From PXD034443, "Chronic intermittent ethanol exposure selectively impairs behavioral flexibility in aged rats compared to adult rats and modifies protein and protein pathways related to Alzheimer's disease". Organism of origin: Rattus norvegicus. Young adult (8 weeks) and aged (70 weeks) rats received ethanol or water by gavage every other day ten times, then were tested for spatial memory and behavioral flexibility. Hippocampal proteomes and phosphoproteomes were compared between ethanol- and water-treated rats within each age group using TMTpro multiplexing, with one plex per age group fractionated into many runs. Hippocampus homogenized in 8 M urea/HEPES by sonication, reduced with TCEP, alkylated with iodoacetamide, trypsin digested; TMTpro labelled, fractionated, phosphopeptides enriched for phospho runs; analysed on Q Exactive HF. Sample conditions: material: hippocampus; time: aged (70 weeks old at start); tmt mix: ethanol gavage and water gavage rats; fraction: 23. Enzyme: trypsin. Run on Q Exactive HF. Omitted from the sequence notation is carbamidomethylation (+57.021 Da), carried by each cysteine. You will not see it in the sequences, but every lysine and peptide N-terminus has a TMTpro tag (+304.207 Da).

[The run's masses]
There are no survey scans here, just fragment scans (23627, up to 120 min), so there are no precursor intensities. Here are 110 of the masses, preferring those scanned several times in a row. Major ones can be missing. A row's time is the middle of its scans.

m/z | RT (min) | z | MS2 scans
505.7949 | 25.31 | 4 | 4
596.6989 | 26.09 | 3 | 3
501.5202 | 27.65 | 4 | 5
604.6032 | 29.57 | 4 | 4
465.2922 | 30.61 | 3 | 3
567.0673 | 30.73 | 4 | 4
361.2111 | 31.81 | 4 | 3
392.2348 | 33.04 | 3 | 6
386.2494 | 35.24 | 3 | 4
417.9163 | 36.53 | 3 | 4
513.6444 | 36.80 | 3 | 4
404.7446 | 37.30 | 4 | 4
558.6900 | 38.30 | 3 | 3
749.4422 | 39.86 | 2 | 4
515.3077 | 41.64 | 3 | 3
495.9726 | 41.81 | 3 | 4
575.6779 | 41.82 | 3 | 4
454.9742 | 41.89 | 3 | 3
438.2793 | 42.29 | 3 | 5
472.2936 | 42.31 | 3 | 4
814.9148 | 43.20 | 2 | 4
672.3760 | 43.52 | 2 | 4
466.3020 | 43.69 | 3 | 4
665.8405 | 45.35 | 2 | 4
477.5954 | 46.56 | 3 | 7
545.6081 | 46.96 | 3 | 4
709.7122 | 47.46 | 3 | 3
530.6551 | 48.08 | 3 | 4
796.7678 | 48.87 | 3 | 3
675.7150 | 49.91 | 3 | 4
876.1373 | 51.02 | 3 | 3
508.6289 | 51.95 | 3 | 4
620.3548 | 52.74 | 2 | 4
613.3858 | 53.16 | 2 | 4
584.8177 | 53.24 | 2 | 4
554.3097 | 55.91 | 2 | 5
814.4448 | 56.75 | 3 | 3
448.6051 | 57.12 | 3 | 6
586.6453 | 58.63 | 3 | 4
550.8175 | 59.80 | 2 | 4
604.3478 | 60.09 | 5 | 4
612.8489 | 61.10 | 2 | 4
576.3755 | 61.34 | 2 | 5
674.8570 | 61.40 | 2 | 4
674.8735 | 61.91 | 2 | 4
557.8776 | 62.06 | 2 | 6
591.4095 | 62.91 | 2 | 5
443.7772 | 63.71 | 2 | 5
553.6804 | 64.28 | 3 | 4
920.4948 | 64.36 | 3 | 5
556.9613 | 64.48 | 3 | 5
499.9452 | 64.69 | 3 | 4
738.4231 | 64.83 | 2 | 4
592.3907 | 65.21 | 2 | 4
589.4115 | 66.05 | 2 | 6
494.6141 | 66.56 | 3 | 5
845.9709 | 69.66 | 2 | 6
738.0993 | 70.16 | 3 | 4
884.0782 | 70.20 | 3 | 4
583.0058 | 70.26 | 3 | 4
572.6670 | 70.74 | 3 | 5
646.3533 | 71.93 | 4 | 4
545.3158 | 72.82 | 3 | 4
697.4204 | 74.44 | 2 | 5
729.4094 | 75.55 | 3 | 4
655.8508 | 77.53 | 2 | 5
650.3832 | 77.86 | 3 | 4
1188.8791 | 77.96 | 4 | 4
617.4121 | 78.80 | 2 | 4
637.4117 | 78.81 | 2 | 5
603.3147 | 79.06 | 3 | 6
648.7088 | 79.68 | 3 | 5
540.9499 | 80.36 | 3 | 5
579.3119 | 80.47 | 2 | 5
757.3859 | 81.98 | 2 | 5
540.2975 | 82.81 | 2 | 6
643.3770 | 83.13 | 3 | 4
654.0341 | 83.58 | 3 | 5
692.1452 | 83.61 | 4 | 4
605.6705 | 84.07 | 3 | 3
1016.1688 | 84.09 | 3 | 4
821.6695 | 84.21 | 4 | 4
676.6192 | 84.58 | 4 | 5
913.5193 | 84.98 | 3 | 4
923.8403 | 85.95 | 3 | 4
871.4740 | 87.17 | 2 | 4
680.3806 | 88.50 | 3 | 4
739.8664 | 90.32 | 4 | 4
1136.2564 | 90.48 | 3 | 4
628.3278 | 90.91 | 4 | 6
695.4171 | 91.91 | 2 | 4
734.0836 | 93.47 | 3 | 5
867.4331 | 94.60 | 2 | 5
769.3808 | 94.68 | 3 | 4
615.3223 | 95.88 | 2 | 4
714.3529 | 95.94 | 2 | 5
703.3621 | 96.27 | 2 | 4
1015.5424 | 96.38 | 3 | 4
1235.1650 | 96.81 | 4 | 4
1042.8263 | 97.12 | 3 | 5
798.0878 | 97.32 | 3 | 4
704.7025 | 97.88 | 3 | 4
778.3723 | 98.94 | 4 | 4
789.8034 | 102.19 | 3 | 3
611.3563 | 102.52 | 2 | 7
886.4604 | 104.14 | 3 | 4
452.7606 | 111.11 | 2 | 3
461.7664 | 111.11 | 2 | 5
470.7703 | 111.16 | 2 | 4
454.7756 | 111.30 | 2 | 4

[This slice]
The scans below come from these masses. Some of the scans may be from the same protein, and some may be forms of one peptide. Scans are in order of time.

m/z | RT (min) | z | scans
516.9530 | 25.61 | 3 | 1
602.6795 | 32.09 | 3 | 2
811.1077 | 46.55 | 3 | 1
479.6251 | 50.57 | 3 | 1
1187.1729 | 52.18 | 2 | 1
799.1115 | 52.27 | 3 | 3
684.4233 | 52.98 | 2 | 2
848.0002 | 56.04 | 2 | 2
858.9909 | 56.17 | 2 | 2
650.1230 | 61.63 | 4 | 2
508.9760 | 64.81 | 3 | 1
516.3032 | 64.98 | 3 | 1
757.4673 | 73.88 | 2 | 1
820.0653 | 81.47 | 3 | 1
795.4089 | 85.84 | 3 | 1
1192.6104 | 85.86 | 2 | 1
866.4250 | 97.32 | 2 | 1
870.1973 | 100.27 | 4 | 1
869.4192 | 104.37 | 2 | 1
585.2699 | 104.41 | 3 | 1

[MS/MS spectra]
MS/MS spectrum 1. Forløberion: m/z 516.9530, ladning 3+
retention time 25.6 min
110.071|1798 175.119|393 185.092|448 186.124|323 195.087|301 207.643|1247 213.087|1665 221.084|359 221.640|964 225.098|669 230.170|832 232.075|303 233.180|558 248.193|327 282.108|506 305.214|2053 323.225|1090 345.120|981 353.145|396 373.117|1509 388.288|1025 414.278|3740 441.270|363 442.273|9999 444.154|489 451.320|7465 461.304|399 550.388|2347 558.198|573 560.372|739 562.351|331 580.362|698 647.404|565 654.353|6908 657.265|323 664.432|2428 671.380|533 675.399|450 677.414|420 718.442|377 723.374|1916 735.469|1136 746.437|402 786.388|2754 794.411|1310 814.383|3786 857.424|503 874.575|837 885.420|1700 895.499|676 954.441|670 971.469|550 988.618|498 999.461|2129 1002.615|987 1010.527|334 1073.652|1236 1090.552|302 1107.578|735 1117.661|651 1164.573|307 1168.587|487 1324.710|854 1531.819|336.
Peak assignments:
ion	m/z
y(1) +K	451.320
y(2) +V	550.388
y(3) +N	664.432
y(4) +A	735.469
y(5) +C	895.499
y(6) +D	1010.527
y(7) +P	1107.578
b(1) +H	442.273
b(1)++	221.640
b(3) +PD	654.353
b(4) +C	814.383
b(5) +A	885.420
b(6) +N	999.461
y(3)-NH3	647.404
y(4)-NH3	718.442
y(7)-NH3	1090.552
a(1)	414.278
a(4)	786.388
a(5)	857.424
a(6)	971.469
int PD-CO	185.092
int PD	213.087
int CA	232.075
int PDC	373.117
int PDCA	444.154
int PDCAN	558.198
int PDCANV	657.265
H immonium	110.071
intact tag	305.214
Assignment: HPDCANVK
Conf.: confident, 99%

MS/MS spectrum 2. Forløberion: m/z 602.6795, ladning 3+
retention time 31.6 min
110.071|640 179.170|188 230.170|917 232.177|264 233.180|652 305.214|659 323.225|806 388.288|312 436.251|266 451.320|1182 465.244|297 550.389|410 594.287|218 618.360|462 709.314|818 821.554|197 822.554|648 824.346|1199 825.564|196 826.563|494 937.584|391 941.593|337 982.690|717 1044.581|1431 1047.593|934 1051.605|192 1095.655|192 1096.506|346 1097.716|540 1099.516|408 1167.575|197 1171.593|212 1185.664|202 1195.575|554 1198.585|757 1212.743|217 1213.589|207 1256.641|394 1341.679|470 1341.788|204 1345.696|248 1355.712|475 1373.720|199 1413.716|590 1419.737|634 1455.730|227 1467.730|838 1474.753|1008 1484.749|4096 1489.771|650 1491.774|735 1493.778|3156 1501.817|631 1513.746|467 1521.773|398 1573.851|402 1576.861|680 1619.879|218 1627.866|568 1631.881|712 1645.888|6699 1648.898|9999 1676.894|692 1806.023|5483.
Peak assignments:
ion	m/z
y(1) +K	451.320
y(2) +V	550.389
y(3) +K	982.690
y(4) +D	1097.716
y(5) +D	1212.743
y(6) +E	1341.788
b(1) +C	465.244
b(2) +E	594.287
b(3) +D	709.314
b(4) +D	824.346
b(5) +K	1256.641
b(6) +V	1355.712
parent	1806.023
intact tag	305.214
Assignment: CEDDKVK
Conf.: probable, 90%

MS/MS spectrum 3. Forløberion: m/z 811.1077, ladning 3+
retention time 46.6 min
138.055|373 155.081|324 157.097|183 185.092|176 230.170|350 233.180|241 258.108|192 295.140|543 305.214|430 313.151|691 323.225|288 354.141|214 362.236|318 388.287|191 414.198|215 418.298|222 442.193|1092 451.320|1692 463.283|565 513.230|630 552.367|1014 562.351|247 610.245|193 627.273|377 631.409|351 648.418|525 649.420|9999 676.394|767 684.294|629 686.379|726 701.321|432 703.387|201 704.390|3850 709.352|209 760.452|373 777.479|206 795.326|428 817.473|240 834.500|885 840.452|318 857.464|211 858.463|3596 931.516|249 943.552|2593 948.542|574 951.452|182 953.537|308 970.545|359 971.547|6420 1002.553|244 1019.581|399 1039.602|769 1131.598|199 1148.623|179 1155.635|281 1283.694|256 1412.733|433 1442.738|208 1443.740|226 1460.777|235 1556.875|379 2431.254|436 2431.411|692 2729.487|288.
Peak assignments:
ion	m/z
y(1) +K	451.320
y(2) +T	552.367
y(3) +P	649.420
y(4) +Q	777.479
y(5) +G	834.500
y(6) +N	948.542
y(7) +A	1019.581
y(8) +E	1148.623
y(11) +PSQ	1460.777
b(1) +G	362.236
b(2) +T	463.283
b(5) +GPS	704.390
b(7) +PG	858.463
b(8) +L	971.547
b(10) +PS	1155.635
b(11) +Q	1283.694
b(12) +E	1412.733
y(3)-H2O	631.409
y(4)-NH3	760.452
y(5)-NH3	817.473
y(6)-NH3	931.516
y(7)-NH3	1002.553
y(8)-NH3	1131.598
y(11)-NH3	1443.740
b(5)-H2O	686.379
b(7)-H2O	840.452
b(8)-H2O	953.537
a(5)	676.394
a(8)	943.552
int GP	155.081
int PS-CO	157.097
int PS	185.092
int QE	258.108
int PSQ-H2O	295.140
int PSQ	313.151
int PSQE	442.193
int PSQEA	513.230
int PSQEAN	627.273
intact tag	305.214
Assignment: GTGPSPGLPSQEANGQPTK
Conf.: confident, 99%

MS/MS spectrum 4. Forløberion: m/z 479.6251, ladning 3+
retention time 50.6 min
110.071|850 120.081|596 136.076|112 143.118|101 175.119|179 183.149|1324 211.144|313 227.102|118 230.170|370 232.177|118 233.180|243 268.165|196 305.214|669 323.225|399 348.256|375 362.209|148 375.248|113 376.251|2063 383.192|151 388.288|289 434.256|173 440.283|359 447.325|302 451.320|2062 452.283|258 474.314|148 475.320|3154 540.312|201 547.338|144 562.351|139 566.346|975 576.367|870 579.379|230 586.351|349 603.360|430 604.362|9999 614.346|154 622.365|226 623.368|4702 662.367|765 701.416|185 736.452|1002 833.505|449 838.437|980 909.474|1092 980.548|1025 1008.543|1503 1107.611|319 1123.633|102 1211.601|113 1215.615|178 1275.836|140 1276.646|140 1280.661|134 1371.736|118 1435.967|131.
Peak assignments:
ion	m/z
y(1) +K	451.320
y(2) +D	566.346
y(3) +G	623.368
y(4) +L	736.452
y(5) +P	833.505
b(1) +A	376.251
b(2) +V	475.320
b(3) +E	604.362
b(4) +P	701.416
b(3)-H2O	586.351
a(1)	348.256
a(2)	447.325
a(3)	576.367
int PL-CO	183.149
int PL	211.144
int EP	227.102
int PLG	268.165
int PLGD	383.192
intact tag	305.214
Assignment: AVEPLGDK
Conf.: confident, 99%

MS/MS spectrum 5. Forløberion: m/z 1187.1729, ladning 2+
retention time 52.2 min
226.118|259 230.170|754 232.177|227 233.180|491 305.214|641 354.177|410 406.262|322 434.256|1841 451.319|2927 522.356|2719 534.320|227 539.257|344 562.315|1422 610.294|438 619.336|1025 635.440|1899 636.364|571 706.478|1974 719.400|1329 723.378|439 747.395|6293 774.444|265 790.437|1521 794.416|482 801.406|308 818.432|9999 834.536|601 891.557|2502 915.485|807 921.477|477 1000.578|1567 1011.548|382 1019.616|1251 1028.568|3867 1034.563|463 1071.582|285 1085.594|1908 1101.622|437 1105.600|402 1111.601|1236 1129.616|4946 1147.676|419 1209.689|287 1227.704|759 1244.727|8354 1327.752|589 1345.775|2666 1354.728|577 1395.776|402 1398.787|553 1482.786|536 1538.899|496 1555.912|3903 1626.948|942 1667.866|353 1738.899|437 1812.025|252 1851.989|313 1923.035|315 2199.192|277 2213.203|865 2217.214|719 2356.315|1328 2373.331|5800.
Peak assignments:
ion	m/z
y(1) +K	451.319
y(2) +A	522.356
y(3) +L	635.440
y(4) +A	706.478
y(5) +Q	834.536
y(6) +G	891.557
y(7) +Q	1019.616
y(8) +Q	1147.676
y(9) +P	1244.727
y(10) +T	1345.775
y(12) +PI	1555.912
y(13) +A	1626.948
y(15) +GQ	1812.025
b(1) +E	434.256
b(2) +Q	562.315
b(3) +G	619.336
b(4) +Q	747.395
b(5) +A	818.432
b(6) +P	915.485
b(7) +I	1028.568
b(8) +T	1129.616
b(10) +PQ	1354.728
b(11) +Q	1482.786
b(13) +GQ	1667.866
b(14) +A	1738.899
b(15) +L	1851.989
b(16) +A	1923.035
y(9)-NH3	1227.704
y(10)-H2O	1327.752
b(5)-NH3	801.406
b(7)-NH3	1011.548
b(8)-H2O	1111.601
a(1)	406.262
a(2)	534.320
a(4)	719.400
a(5)	790.437
a(7)	1000.578
a(8)	1101.622
parent	2373.331
int PQ	226.118
int PQQ	354.177
int PQQGQ	539.257
int PQQGQA	610.294
intact tag	305.214
Assignment: EQGQAPITPQQGQALAK
Conf.: confident, 99%

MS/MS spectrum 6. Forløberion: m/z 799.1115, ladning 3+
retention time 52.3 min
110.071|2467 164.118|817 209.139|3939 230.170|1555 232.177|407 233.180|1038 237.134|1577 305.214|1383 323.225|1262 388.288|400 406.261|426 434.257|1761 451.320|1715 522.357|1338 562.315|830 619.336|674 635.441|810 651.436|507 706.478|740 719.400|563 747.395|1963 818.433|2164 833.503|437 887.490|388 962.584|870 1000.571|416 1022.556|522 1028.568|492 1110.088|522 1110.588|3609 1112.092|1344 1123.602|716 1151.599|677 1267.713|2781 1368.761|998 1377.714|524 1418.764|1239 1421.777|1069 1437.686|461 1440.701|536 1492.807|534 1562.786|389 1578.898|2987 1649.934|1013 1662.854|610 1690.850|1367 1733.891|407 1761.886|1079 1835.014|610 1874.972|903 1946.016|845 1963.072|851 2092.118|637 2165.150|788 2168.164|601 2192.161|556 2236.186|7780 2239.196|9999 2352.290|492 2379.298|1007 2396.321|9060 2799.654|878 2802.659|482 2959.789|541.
Peak assignments: -
Assignment: unidentified

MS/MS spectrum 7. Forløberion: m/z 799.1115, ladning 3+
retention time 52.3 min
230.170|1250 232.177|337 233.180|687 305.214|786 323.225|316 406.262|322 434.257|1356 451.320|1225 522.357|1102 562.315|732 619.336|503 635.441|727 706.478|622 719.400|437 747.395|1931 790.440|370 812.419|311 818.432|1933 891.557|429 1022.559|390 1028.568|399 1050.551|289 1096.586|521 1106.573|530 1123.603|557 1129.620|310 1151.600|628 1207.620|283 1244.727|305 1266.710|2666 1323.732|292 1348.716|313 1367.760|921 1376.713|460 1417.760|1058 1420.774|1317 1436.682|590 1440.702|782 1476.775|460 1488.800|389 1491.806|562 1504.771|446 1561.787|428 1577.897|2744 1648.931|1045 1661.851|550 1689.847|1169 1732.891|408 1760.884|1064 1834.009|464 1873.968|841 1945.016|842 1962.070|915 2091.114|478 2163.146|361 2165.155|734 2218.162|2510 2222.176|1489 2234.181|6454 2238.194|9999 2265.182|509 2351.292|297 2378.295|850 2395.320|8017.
Peak assignments: -
Assignment: no confident match

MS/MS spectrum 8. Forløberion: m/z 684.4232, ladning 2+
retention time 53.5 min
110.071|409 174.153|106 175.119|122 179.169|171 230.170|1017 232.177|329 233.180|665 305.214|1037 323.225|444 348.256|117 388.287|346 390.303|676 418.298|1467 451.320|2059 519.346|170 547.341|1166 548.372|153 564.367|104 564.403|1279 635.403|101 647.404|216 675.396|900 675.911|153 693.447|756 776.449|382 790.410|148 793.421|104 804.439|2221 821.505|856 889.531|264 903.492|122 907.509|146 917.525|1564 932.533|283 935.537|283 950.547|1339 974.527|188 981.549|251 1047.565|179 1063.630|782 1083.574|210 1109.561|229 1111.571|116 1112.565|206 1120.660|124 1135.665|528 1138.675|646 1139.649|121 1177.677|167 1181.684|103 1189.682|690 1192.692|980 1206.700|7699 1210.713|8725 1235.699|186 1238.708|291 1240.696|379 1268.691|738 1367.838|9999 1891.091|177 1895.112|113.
Peak assignments: -
Assignment: unassigned

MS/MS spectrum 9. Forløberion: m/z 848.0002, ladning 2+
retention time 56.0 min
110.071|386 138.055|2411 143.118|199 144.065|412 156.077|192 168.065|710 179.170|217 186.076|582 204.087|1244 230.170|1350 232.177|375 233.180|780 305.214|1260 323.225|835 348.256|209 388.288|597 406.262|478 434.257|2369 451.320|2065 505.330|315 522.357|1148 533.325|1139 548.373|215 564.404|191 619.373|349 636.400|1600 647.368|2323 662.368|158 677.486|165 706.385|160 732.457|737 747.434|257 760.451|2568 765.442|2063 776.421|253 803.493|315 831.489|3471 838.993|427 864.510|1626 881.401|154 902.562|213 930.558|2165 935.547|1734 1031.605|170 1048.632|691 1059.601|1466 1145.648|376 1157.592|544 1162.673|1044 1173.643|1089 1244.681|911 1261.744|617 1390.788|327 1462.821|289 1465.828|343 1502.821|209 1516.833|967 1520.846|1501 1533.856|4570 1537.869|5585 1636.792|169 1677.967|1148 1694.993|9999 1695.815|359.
Peak assignments:
ion	m/z
y(1) +K	451.320
y(2) +A	522.357
y(3) +N	636.400
y(4) +E	765.442
y(5) +V	864.510
y(6) +A	935.547
y(7) +L	1048.632
y(8) +N	1162.673
y(9) +V	1261.744
b(1) +E	434.257
b(2) +V	533.325
b(3) +N	647.368
b(4) +L	760.451
b(5) +A	831.489
b(6) +V	930.558
b(7) +E	1059.601
b(8) +N	1173.643
b(9) +A	1244.681
y(4)-H2O	747.434
y(7)-NH3	1031.605
y(8)-NH3	1145.648
a(1)	406.262
a(2)	505.330
a(3)	619.373
a(4)	732.457
a(5)	803.493
a(6)	902.562
parent-H2O++	838.993
parent	1694.993
intact tag	305.214
Assignment: EVNLAVENAK
Conf.: confident, 99%

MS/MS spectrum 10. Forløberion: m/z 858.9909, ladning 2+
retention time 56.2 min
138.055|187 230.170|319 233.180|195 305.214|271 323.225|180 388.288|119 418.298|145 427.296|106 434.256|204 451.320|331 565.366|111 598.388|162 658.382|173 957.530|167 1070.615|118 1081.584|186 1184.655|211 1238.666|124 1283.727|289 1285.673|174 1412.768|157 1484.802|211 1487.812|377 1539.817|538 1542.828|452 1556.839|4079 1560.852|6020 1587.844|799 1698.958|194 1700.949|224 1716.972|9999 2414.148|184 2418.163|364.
Peak assignments:
ion	m/z
y(1) +K	451.320
y(6)	957.530
y(7) +L	1070.615
y(8) +N	1184.655
y(9) +V	1283.727
b(1) +E	434.256
b(7)	1081.584
parent	1716.972
intact tag	305.214
Assignment: EVNLAVENAK + a sodium ion in place of a proton (+21.982 Da) (site open)
Conf.: possible, 40%

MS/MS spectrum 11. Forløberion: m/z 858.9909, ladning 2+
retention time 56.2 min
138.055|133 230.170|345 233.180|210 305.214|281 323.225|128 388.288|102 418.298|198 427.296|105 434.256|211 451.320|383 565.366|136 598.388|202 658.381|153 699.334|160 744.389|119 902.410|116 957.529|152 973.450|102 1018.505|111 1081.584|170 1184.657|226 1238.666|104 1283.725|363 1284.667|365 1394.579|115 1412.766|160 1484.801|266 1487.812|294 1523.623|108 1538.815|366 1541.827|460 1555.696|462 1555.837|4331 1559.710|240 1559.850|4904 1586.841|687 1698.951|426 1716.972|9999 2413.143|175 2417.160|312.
Peak assignments:
ion	m/z
y(1) +K	451.320
y(6)	957.529
y(8) +NL	1184.657
y(9) +V	1283.725
b(1) +E	434.256
b(7)	1081.584
parent	1716.972
intact tag	305.214
Assignment: EVNLAVENAK with a sodium ion in place of a proton (+21.982 Da); the site is not settled
Conf.: possible, 40%

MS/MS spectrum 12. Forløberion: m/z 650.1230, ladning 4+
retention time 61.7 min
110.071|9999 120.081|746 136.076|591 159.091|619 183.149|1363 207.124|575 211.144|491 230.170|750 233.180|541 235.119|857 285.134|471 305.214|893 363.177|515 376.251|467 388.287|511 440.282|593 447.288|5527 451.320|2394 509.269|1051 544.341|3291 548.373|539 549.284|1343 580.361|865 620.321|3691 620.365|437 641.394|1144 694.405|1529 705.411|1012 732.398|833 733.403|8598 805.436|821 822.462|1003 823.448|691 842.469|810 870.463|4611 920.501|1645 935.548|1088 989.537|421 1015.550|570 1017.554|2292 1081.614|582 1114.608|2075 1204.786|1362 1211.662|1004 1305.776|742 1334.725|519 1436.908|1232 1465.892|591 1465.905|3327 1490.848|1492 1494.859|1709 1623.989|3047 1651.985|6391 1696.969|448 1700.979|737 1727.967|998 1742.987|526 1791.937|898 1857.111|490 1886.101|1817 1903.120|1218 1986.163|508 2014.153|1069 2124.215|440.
Peak assignments: -
Assignment: unknown

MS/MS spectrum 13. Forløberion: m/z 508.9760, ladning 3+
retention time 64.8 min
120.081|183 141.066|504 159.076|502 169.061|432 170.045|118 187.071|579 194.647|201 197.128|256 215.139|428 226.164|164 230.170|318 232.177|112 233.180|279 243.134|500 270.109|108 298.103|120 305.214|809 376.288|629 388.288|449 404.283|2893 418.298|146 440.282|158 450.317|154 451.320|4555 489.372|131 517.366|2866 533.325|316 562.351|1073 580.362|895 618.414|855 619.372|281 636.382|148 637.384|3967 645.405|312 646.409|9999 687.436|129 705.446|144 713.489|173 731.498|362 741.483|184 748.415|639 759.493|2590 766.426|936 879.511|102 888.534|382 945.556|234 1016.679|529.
Peak assignments:
ion	m/z
y(1) +K	451.320
y(1)++	226.164
y(2) +E	580.362
y(3) +G	637.384
y(4) +E	766.426
y(5) +L	879.511
b(1) +V	404.283
b(2) +L	517.366
b(3) +E	646.409
b(4) +L	759.493
b(5) +E	888.534
b(6) +G	945.556
y(2)-H2O	562.351
y(3)-H2O	619.372
y(4)-H2O	748.415
b(4)-H2O	741.483
a(1)	376.288
a(2)	489.372
a(3)	618.414
a(4)	731.498
int EG-CO	159.076
int EG-H2O	169.061
int EG	187.071
int LE-CO	215.139
int LE	243.134
intact tag	305.214
Assignment: VLELEGEK
Conf.: confident, 99%

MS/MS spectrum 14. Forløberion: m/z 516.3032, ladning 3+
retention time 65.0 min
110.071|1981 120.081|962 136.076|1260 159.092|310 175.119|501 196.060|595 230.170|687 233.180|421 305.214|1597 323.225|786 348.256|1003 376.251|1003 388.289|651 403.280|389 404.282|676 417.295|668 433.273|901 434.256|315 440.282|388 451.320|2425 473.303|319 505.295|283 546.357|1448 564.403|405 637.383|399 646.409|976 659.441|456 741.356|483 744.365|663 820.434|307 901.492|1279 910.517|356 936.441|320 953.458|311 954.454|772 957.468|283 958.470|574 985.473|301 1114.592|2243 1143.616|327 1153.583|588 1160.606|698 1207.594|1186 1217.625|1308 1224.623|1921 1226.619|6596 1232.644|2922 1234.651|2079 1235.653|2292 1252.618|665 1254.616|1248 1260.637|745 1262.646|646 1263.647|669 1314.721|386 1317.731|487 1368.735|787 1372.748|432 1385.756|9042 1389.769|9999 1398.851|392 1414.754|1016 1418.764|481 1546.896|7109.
Peak assignments:
ion	m/z
y(1) +K	451.320
y(3) +GE	637.383
y(5) +LE[Cation:Na]	901.492
y(7) +LE	1143.616
b(1) +V	404.282
b(3) +LE	646.409
b(5) +LE[Cation:Na]	910.517
parent	1546.896
intact tag	305.214
Assignment: VLELEGEK with a sodium ion in place of a proton (+21.982 Da) (unlocalised)
Conf.: unlikely, 25%

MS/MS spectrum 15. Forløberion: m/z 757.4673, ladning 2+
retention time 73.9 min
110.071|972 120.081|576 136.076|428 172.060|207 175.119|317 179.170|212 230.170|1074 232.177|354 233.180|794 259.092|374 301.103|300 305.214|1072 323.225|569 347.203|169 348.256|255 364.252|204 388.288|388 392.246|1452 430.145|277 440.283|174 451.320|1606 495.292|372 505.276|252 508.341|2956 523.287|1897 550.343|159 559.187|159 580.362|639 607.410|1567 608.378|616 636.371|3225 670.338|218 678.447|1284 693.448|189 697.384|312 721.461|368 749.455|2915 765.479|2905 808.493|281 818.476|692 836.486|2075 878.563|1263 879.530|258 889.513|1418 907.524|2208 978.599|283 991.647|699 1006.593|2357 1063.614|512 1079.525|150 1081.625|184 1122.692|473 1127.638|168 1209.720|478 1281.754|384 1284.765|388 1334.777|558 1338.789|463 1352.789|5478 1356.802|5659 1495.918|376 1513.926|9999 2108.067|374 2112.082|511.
Peak assignments:
ion	m/z
y(1) +K	451.320
y(2) +G	508.341
y(3) +V	607.410
y(4) +A	678.447
y(5) +S	765.479
y(6) +L	878.563
y(7) +L	991.647
y(8) +M	1122.692
b(1) +S	392.246
b(2) +M	523.287
b(3) +L	636.371
b(4) +L	749.455
b(5) +S	836.486
b(6) +A	907.524
b(7) +V	1006.593
b(8) +G	1063.614
b(2)-H2O	505.276
b(5)-H2O	818.476
b(6)-H2O	889.513
a(1)	364.252
a(2)	495.292
a(3)	608.378
a(4)	721.461
a(5)	808.493
a(6)	879.530
a(7)	978.599
parent	1513.926
intact tag	305.214
Assignment: SMLLSAVGK
Conf.: confident, 99%

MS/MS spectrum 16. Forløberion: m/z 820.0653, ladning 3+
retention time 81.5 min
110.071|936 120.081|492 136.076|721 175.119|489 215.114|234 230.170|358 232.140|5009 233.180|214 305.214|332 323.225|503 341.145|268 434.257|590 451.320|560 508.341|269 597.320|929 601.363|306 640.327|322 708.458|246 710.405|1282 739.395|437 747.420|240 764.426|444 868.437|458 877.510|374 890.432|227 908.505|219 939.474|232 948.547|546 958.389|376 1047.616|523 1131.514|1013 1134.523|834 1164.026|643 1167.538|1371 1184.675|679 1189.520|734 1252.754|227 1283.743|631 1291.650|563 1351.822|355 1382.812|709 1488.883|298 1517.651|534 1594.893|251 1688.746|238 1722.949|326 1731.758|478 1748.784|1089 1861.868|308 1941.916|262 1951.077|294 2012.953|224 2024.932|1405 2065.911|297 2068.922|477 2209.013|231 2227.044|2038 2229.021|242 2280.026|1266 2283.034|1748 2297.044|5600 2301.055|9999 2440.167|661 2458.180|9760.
Peak assignments:
ion	m/z
y(1) +R	175.119
y(2) +G	232.140
y(9)	890.432
y(11) +NY	1167.538
y(16)	1748.784
y(17) +I	1861.868
y(18) +Y	2024.932
b(1) +E	434.257
b(2) +Y	597.320
b(3) +I	710.405
b(5) +PT	908.505
b(8) +VFD[Cation:Na]	1291.650
b(14)	1941.916
b(15) +A	2012.953
b(17) +VD	2227.044
y(2)-NH3	215.114
y(16)-NH3	1731.758
parent	2458.180
F immonium	120.081
Y immonium	136.076
intact tag	305.214
Assignment: EYIPTVFDNYSAQSAVDGR with a sodium ion in place of a proton (+21.982 Da) (unlocalised)
Conf.: probable, 90%

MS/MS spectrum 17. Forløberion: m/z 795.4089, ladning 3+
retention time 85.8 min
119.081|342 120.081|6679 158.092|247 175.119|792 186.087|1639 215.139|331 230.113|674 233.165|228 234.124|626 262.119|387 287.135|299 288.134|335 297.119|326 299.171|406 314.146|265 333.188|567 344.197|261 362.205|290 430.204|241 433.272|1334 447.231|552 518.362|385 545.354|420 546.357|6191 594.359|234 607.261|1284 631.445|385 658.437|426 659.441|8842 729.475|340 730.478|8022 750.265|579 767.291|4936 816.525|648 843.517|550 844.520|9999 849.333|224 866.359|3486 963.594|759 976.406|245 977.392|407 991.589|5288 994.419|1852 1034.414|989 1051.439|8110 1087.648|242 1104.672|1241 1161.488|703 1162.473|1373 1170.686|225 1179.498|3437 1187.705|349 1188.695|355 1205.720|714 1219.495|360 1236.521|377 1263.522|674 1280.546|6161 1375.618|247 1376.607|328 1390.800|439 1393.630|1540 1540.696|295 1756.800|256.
Peak assignments:
ion	m/z
y(1) +R	175.119
y(3) +GT	333.188
y(4) +N	447.231
y(5) +C	607.261
y(6) +C	767.291
y(7) +V	866.359
y(8) +Q	994.419
y(9) +G	1051.439
y(10) +Q	1179.498
y(11) +T	1280.546
y(12) +L	1393.630
y(13) +F	1540.696
b(2) +GA	433.272
b(3) +L	546.357
b(4) +L	659.441
b(5) +A	730.478
b(6) +N	844.520
b(7) +F	991.589
b(8) +L	1104.672
b(9) +T	1205.720
b(11) +QG	1390.800
y(1)-NH3	158.092
y(4)-NH3	430.204
y(6)-NH3	750.265
y(7)-NH3	849.333
y(8)-H2O	976.406
y(8)-NH3	977.392
y(9)-NH3	1034.414
y(10)-H2O	1161.488
y(10)-NH3	1162.473
y(11)-NH3	1263.522
y(12)-H2O	1375.618
y(12)-NH3	1376.607
b(8)-NH3	1087.648
b(9)-H2O	1187.705
b(9)-NH3	1188.695
a(3)	518.362
a(4)	631.445
a(6)	816.525
a(7)	963.594
int AN	186.087
int LT	215.139
int TQ	230.113
int NF-CO	234.124
int NF	262.119
int TQG	287.135
int LAN	299.171
int QGQ	314.146
int FLT-H2O	344.197
int FLT	362.205
F immonium	120.081
Assignment: GALLANFLTQGQVCCNGTR
Conf.: confident, 99%

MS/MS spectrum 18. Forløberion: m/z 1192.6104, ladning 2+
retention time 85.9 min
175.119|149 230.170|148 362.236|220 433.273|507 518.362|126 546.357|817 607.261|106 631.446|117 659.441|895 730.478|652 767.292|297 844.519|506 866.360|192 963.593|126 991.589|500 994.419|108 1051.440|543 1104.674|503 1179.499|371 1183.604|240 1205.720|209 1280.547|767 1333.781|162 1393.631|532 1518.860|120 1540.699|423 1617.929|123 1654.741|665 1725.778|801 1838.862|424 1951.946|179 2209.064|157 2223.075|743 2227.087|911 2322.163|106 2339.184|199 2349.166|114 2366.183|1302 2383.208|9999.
Same neutral mass as scan 17, in a different charge state and at about the same time. Recurring here: that scan's y(6), y(7), y(8), y(9), y(10), y(11), y(12) and y(13).
Peak assignments:
ion	m/z
y(1) +R	175.119
y(5)	607.261
y(6) +C	767.292
y(7) +V	866.360
y(8) +Q	994.419
y(9) +G	1051.440
y(10) +Q	1179.499
y(11) +T	1280.547
y(12) +L	1393.631
y(13) +F	1540.699
y(14) +N	1654.741
y(15) +A	1725.778
y(16) +L	1838.862
y(17) +L	1951.946
b(1) +G	362.236
b(2) +A	433.273
b(3) +L	546.357
b(4) +L	659.441
b(5) +A	730.478
b(6) +N	844.519
b(7) +F	991.589
b(8) +L	1104.674
b(9) +T	1205.720
b(10) +Q	1333.781
b(12) +GQ	1518.860
b(13) +V	1617.929
a(3)	518.362
a(4)	631.446
a(7)	963.593
parent-H2O++	1183.604
Assignment: GALLANFLTQGQVCCNGTR
Conf.: confident, 99%

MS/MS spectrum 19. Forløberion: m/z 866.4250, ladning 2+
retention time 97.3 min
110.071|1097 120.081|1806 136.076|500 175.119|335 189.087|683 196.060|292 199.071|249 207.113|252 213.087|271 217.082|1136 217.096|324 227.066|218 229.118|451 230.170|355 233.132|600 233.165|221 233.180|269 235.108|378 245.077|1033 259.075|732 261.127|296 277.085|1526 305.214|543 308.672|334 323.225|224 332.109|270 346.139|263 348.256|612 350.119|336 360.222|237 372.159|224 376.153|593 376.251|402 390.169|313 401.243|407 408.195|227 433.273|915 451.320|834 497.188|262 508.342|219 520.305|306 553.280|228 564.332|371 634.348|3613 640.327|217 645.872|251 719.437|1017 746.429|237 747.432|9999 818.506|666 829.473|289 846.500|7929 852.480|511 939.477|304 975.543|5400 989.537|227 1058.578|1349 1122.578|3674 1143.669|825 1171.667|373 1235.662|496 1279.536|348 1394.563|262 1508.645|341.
Peak assignments:
ion	m/z
y(3) +SED	350.119
y(4) +F	497.188
b(1) +Q	433.273
b(2) +S	520.305
b(3) +N	634.348
b(4) +L	747.432
b(5) +V	846.500
b(6) +E	975.543
b(7) +M[Oxidation]	1122.578
b(8) +I	1235.662
y(2)-H2O	245.077
y(3)-H2O	332.109
b(5)-NH3	829.473
b(7)-CH4SO	1058.578
b(8)-CH4SO	1171.667
a(4)	719.437
a(5)	818.506
int SE-CO	189.087
int SE-H2O	199.071
int FS-CO	207.113
int SE	217.082
int FS-H2O	217.096
int VE	229.118
int M[Oxidation]I-CO	233.132
int FS	235.108
int EM[Oxidation]-H2O	259.075
int M[Oxidation]I	261.127
int EM[Oxidation]	277.085
int EM[Oxidation]I-H2O	372.159
int VEM[Oxidation]	376.153
int EM[Oxidation]I	390.169
int M[Oxidation]IF	408.195
F immonium	120.081
intact tag	305.214
Assignment: QSNLVEM[Oxidation]IFSED
Conf.: confident, 99%

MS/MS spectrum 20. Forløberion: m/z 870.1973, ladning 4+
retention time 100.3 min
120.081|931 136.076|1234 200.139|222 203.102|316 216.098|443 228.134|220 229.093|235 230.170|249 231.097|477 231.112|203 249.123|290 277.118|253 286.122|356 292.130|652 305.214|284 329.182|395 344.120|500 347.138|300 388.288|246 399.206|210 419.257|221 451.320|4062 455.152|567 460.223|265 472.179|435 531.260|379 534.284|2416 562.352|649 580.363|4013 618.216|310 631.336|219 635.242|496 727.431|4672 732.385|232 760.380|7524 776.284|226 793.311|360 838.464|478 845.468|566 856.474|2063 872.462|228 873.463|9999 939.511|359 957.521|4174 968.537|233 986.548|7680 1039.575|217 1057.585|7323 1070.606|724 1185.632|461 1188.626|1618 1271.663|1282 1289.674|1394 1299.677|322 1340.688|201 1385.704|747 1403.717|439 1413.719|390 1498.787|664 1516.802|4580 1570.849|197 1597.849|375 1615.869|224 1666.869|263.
Peak assignments:
ion	m/z
y(1) +K	451.320
y(2) +E	580.363
y(3) +F	727.431
y(4) +E	856.474
y(5) +T	957.521
y(6) +I	1070.606
y(7) +D	1185.632
y(8) +N	1299.677
y(9) +N	1413.719
b(1) +N	419.257
b(2) +D	534.284
b(3) +P	631.336
b(4) +E	760.380
b(5) +I	873.463
b(6) +L	986.548
b(7) +A	1057.585
b(8) +M	1188.626
b(9) +T	1289.674
b(10) +N	1403.717
b(11) +L	1516.802
b(12) +V	1615.869
y(2)-H2O	562.352
y(4)-H2O	838.464
y(5)-H2O	939.511
b(6)-H2O	968.537
b(7)-H2O	1039.575
b(9)-H2O	1271.663
b(10)-H2O	1385.704
b(11)-H2O	1498.787
b(12)-H2O	1597.849
a(4)	732.385
a(5)	845.468
int NL-CO	200.139
int TE-CO	203.102
int TN	216.098
int NL	228.134
int NN	229.093
int TE	231.097
int EF-CO	249.123
int EF	277.118
int YQ	292.130
int TNL	329.182
int NND	344.120
int MTN	347.138
int MTNL	460.223
int QNND	472.179
F immonium	120.081
Y immonium	136.076
intact tag	305.214
Assignment: NDPEILAMTNLVSAYQNNDITEFEK
Conf.: confident, 99%

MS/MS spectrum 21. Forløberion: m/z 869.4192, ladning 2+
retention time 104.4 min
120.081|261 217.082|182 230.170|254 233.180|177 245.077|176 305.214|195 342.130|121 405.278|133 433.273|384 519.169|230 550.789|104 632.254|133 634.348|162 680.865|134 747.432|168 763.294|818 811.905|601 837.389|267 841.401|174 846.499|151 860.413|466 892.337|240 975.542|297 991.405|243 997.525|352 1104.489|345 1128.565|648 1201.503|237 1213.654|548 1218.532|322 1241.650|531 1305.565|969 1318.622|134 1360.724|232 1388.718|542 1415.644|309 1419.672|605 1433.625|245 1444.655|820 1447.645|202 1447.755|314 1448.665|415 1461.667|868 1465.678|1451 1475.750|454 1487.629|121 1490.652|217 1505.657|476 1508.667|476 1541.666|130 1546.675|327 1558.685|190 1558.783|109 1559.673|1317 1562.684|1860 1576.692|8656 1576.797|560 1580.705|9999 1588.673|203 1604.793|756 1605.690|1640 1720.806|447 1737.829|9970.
Peak assignments:
ion	m/z
y(7)	892.337
y(8) +V	991.405
y(9) +L	1104.489
y(10) +N	1218.532
y(11) +S	1305.565
b(1) +Q	433.273
b(3) +SN	634.348
b(4) +L	747.432
b(5) +V	846.499
b(6) +E[Cation:Na]	997.525
b(7) +M	1128.565
b(8) +I	1241.650
b(9) +F	1388.718
b(10) +S	1475.750
b(11) +E	1604.793
y(2)-H2O	245.077
y(10)-NH3	1201.503
a(1)	405.278
a(8)	1213.654
a(9)	1360.724
a(10)	1447.755
a(11)	1576.797
parent-H2O++	860.413
parent	1737.829
F immonium	120.081
intact tag	305.214
Assignment: QSNLVEMIFSED plus a sodium ion in place of a proton (+21.982 Da), site not determined
Conf.: possible, 40%

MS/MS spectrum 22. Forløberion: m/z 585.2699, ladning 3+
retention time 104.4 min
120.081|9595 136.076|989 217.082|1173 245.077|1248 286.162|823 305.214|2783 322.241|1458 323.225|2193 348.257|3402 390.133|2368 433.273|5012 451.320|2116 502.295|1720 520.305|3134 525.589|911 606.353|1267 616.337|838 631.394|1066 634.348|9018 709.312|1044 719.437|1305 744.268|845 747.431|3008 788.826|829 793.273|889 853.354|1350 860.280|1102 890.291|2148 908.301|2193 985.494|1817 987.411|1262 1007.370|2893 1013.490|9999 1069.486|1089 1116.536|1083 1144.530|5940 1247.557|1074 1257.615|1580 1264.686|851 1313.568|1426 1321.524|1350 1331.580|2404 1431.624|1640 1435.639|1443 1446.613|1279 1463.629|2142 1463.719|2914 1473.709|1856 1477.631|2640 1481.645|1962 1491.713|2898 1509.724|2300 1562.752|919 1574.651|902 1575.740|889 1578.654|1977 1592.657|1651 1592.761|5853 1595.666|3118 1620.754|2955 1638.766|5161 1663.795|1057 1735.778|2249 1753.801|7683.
Against scan 19, the neutral mass is about 21.95 Da heavier. Recurring here: that scan's b(1), b(2), b(3) and b(4). Shifted by that mass: that scan's b(7) to 1144.530, b(8) to 1257.615.
Peak assignments:
ion	m/z
y(7)	908.301
y(8) +V	1007.370
y(11) +SNL	1321.524
b(1) +Q	433.273
b(2) +S	520.305
b(3) +N	634.348
b(4) +L	747.431
b(6) +VE[Cation:Ca]	1013.490
b(7) +M	1144.530
b(8) +I	1257.615
b(10) +FS	1491.713
b(11) +E	1620.754
y(2)-H2O	245.077
y(7)-H2O	890.291
b(2)-H2O	502.295
b(3)-H2O	616.337
b(10)-H2O	1473.709
a(3)	606.353
a(4)	719.437
a(6)	985.494
a(7)	1116.536
a(10)	1463.719
a(11)	1592.761
parent	1753.801
int SE	217.082
F immonium	120.081
intact tag	305.214
Assignment: QSNLVEMIFSED with a calcium ion in place of two protons (+37.947 Da) (unlocalised)
Conf.: probable, 90%

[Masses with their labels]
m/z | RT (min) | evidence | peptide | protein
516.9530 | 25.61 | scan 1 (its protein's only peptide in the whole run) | HPDCANVK | Trip12 (rests on one peptide)
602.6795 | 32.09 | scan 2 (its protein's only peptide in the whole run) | CEDDKVK | Golm2 (rests on one peptide)
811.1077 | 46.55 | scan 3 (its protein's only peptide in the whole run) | GTGPSPGLPSQEANGQPTK | Rell2 (rests on one peptide)
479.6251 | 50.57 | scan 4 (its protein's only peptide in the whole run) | AVEPLGDK | Apoa4 (rests on one peptide)
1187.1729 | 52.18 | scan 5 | EQGQAPITPQQGQALAK | Rhog
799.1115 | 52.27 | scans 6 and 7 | unassigned | -
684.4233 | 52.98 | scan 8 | unassigned | -
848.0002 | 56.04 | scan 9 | EVNLAVENAK | Aldh9a1
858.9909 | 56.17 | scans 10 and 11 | EVNLAVENAK plus a sodium ion in place of a proton (+21.982 Da), site not determined (only a guess) | Aldh9a1, if the peptide is right
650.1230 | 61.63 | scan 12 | unassigned | -
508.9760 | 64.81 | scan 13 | VLELEGEK | Cops2
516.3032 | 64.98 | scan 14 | VLELEGEK + a sodium ion in place of a proton (+21.982 Da) (site open) (only a guess) | Cops2, if the peptide is right
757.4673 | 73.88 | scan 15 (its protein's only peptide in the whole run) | SMLLSAVGK | Abcf2 (rests on one peptide)
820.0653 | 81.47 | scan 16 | EYIPTVFDNYSAQSAVDGR + a sodium ion in place of a proton (+21.982 Da) (site open) | Rhog
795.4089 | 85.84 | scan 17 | GALLANFLTQGQVCCNGTR | Aldh9a1
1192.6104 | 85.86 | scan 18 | GALLANFLTQGQVCCNGTR | Aldh9a1
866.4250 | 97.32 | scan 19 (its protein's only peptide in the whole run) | QSNLVEM[Oxidation]IFSED | Txndc17 (rests on one peptide)
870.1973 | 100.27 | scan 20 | NDPEILAMTNLVSAYQNNDITEFEK | Cops2
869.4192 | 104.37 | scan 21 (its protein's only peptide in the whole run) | QSNLVEMIFSED with a sodium ion in place of a proton (+21.982 Da) (unlocalised) (only a guess) | Txndc17, if the peptide is right (rests on one peptide)
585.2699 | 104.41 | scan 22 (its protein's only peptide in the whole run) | QSNLVEMIFSED + a calcium ion in place of two protons (+37.947 Da) (site open) | Txndc17 (rests on one peptide)

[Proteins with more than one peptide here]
- Scans 5 and 16: 2 peptides of Rho-related GTP-binding protein RhoG (Rhog, Q32PX6). These scans cover residues 31-49 and 131-147 of its 191 residues.
- Scans 9, 17 and 18: 2 peptides of 4-trimethylaminobutyraldehyde dehydrogenase (Aldh9a1, Q9JLJ3). These scans cover residues 50-59 and 275-293 of its 494 residues. Scans 10 and 11 may belong here too.
- Scans 13 and 20: 2 peptides of COP9 signalosome complex subunit 2 (Cops2, P61203). These scans cover residues 57-64 and 304-328 of its 443 residues. Scan 14 may belong here too.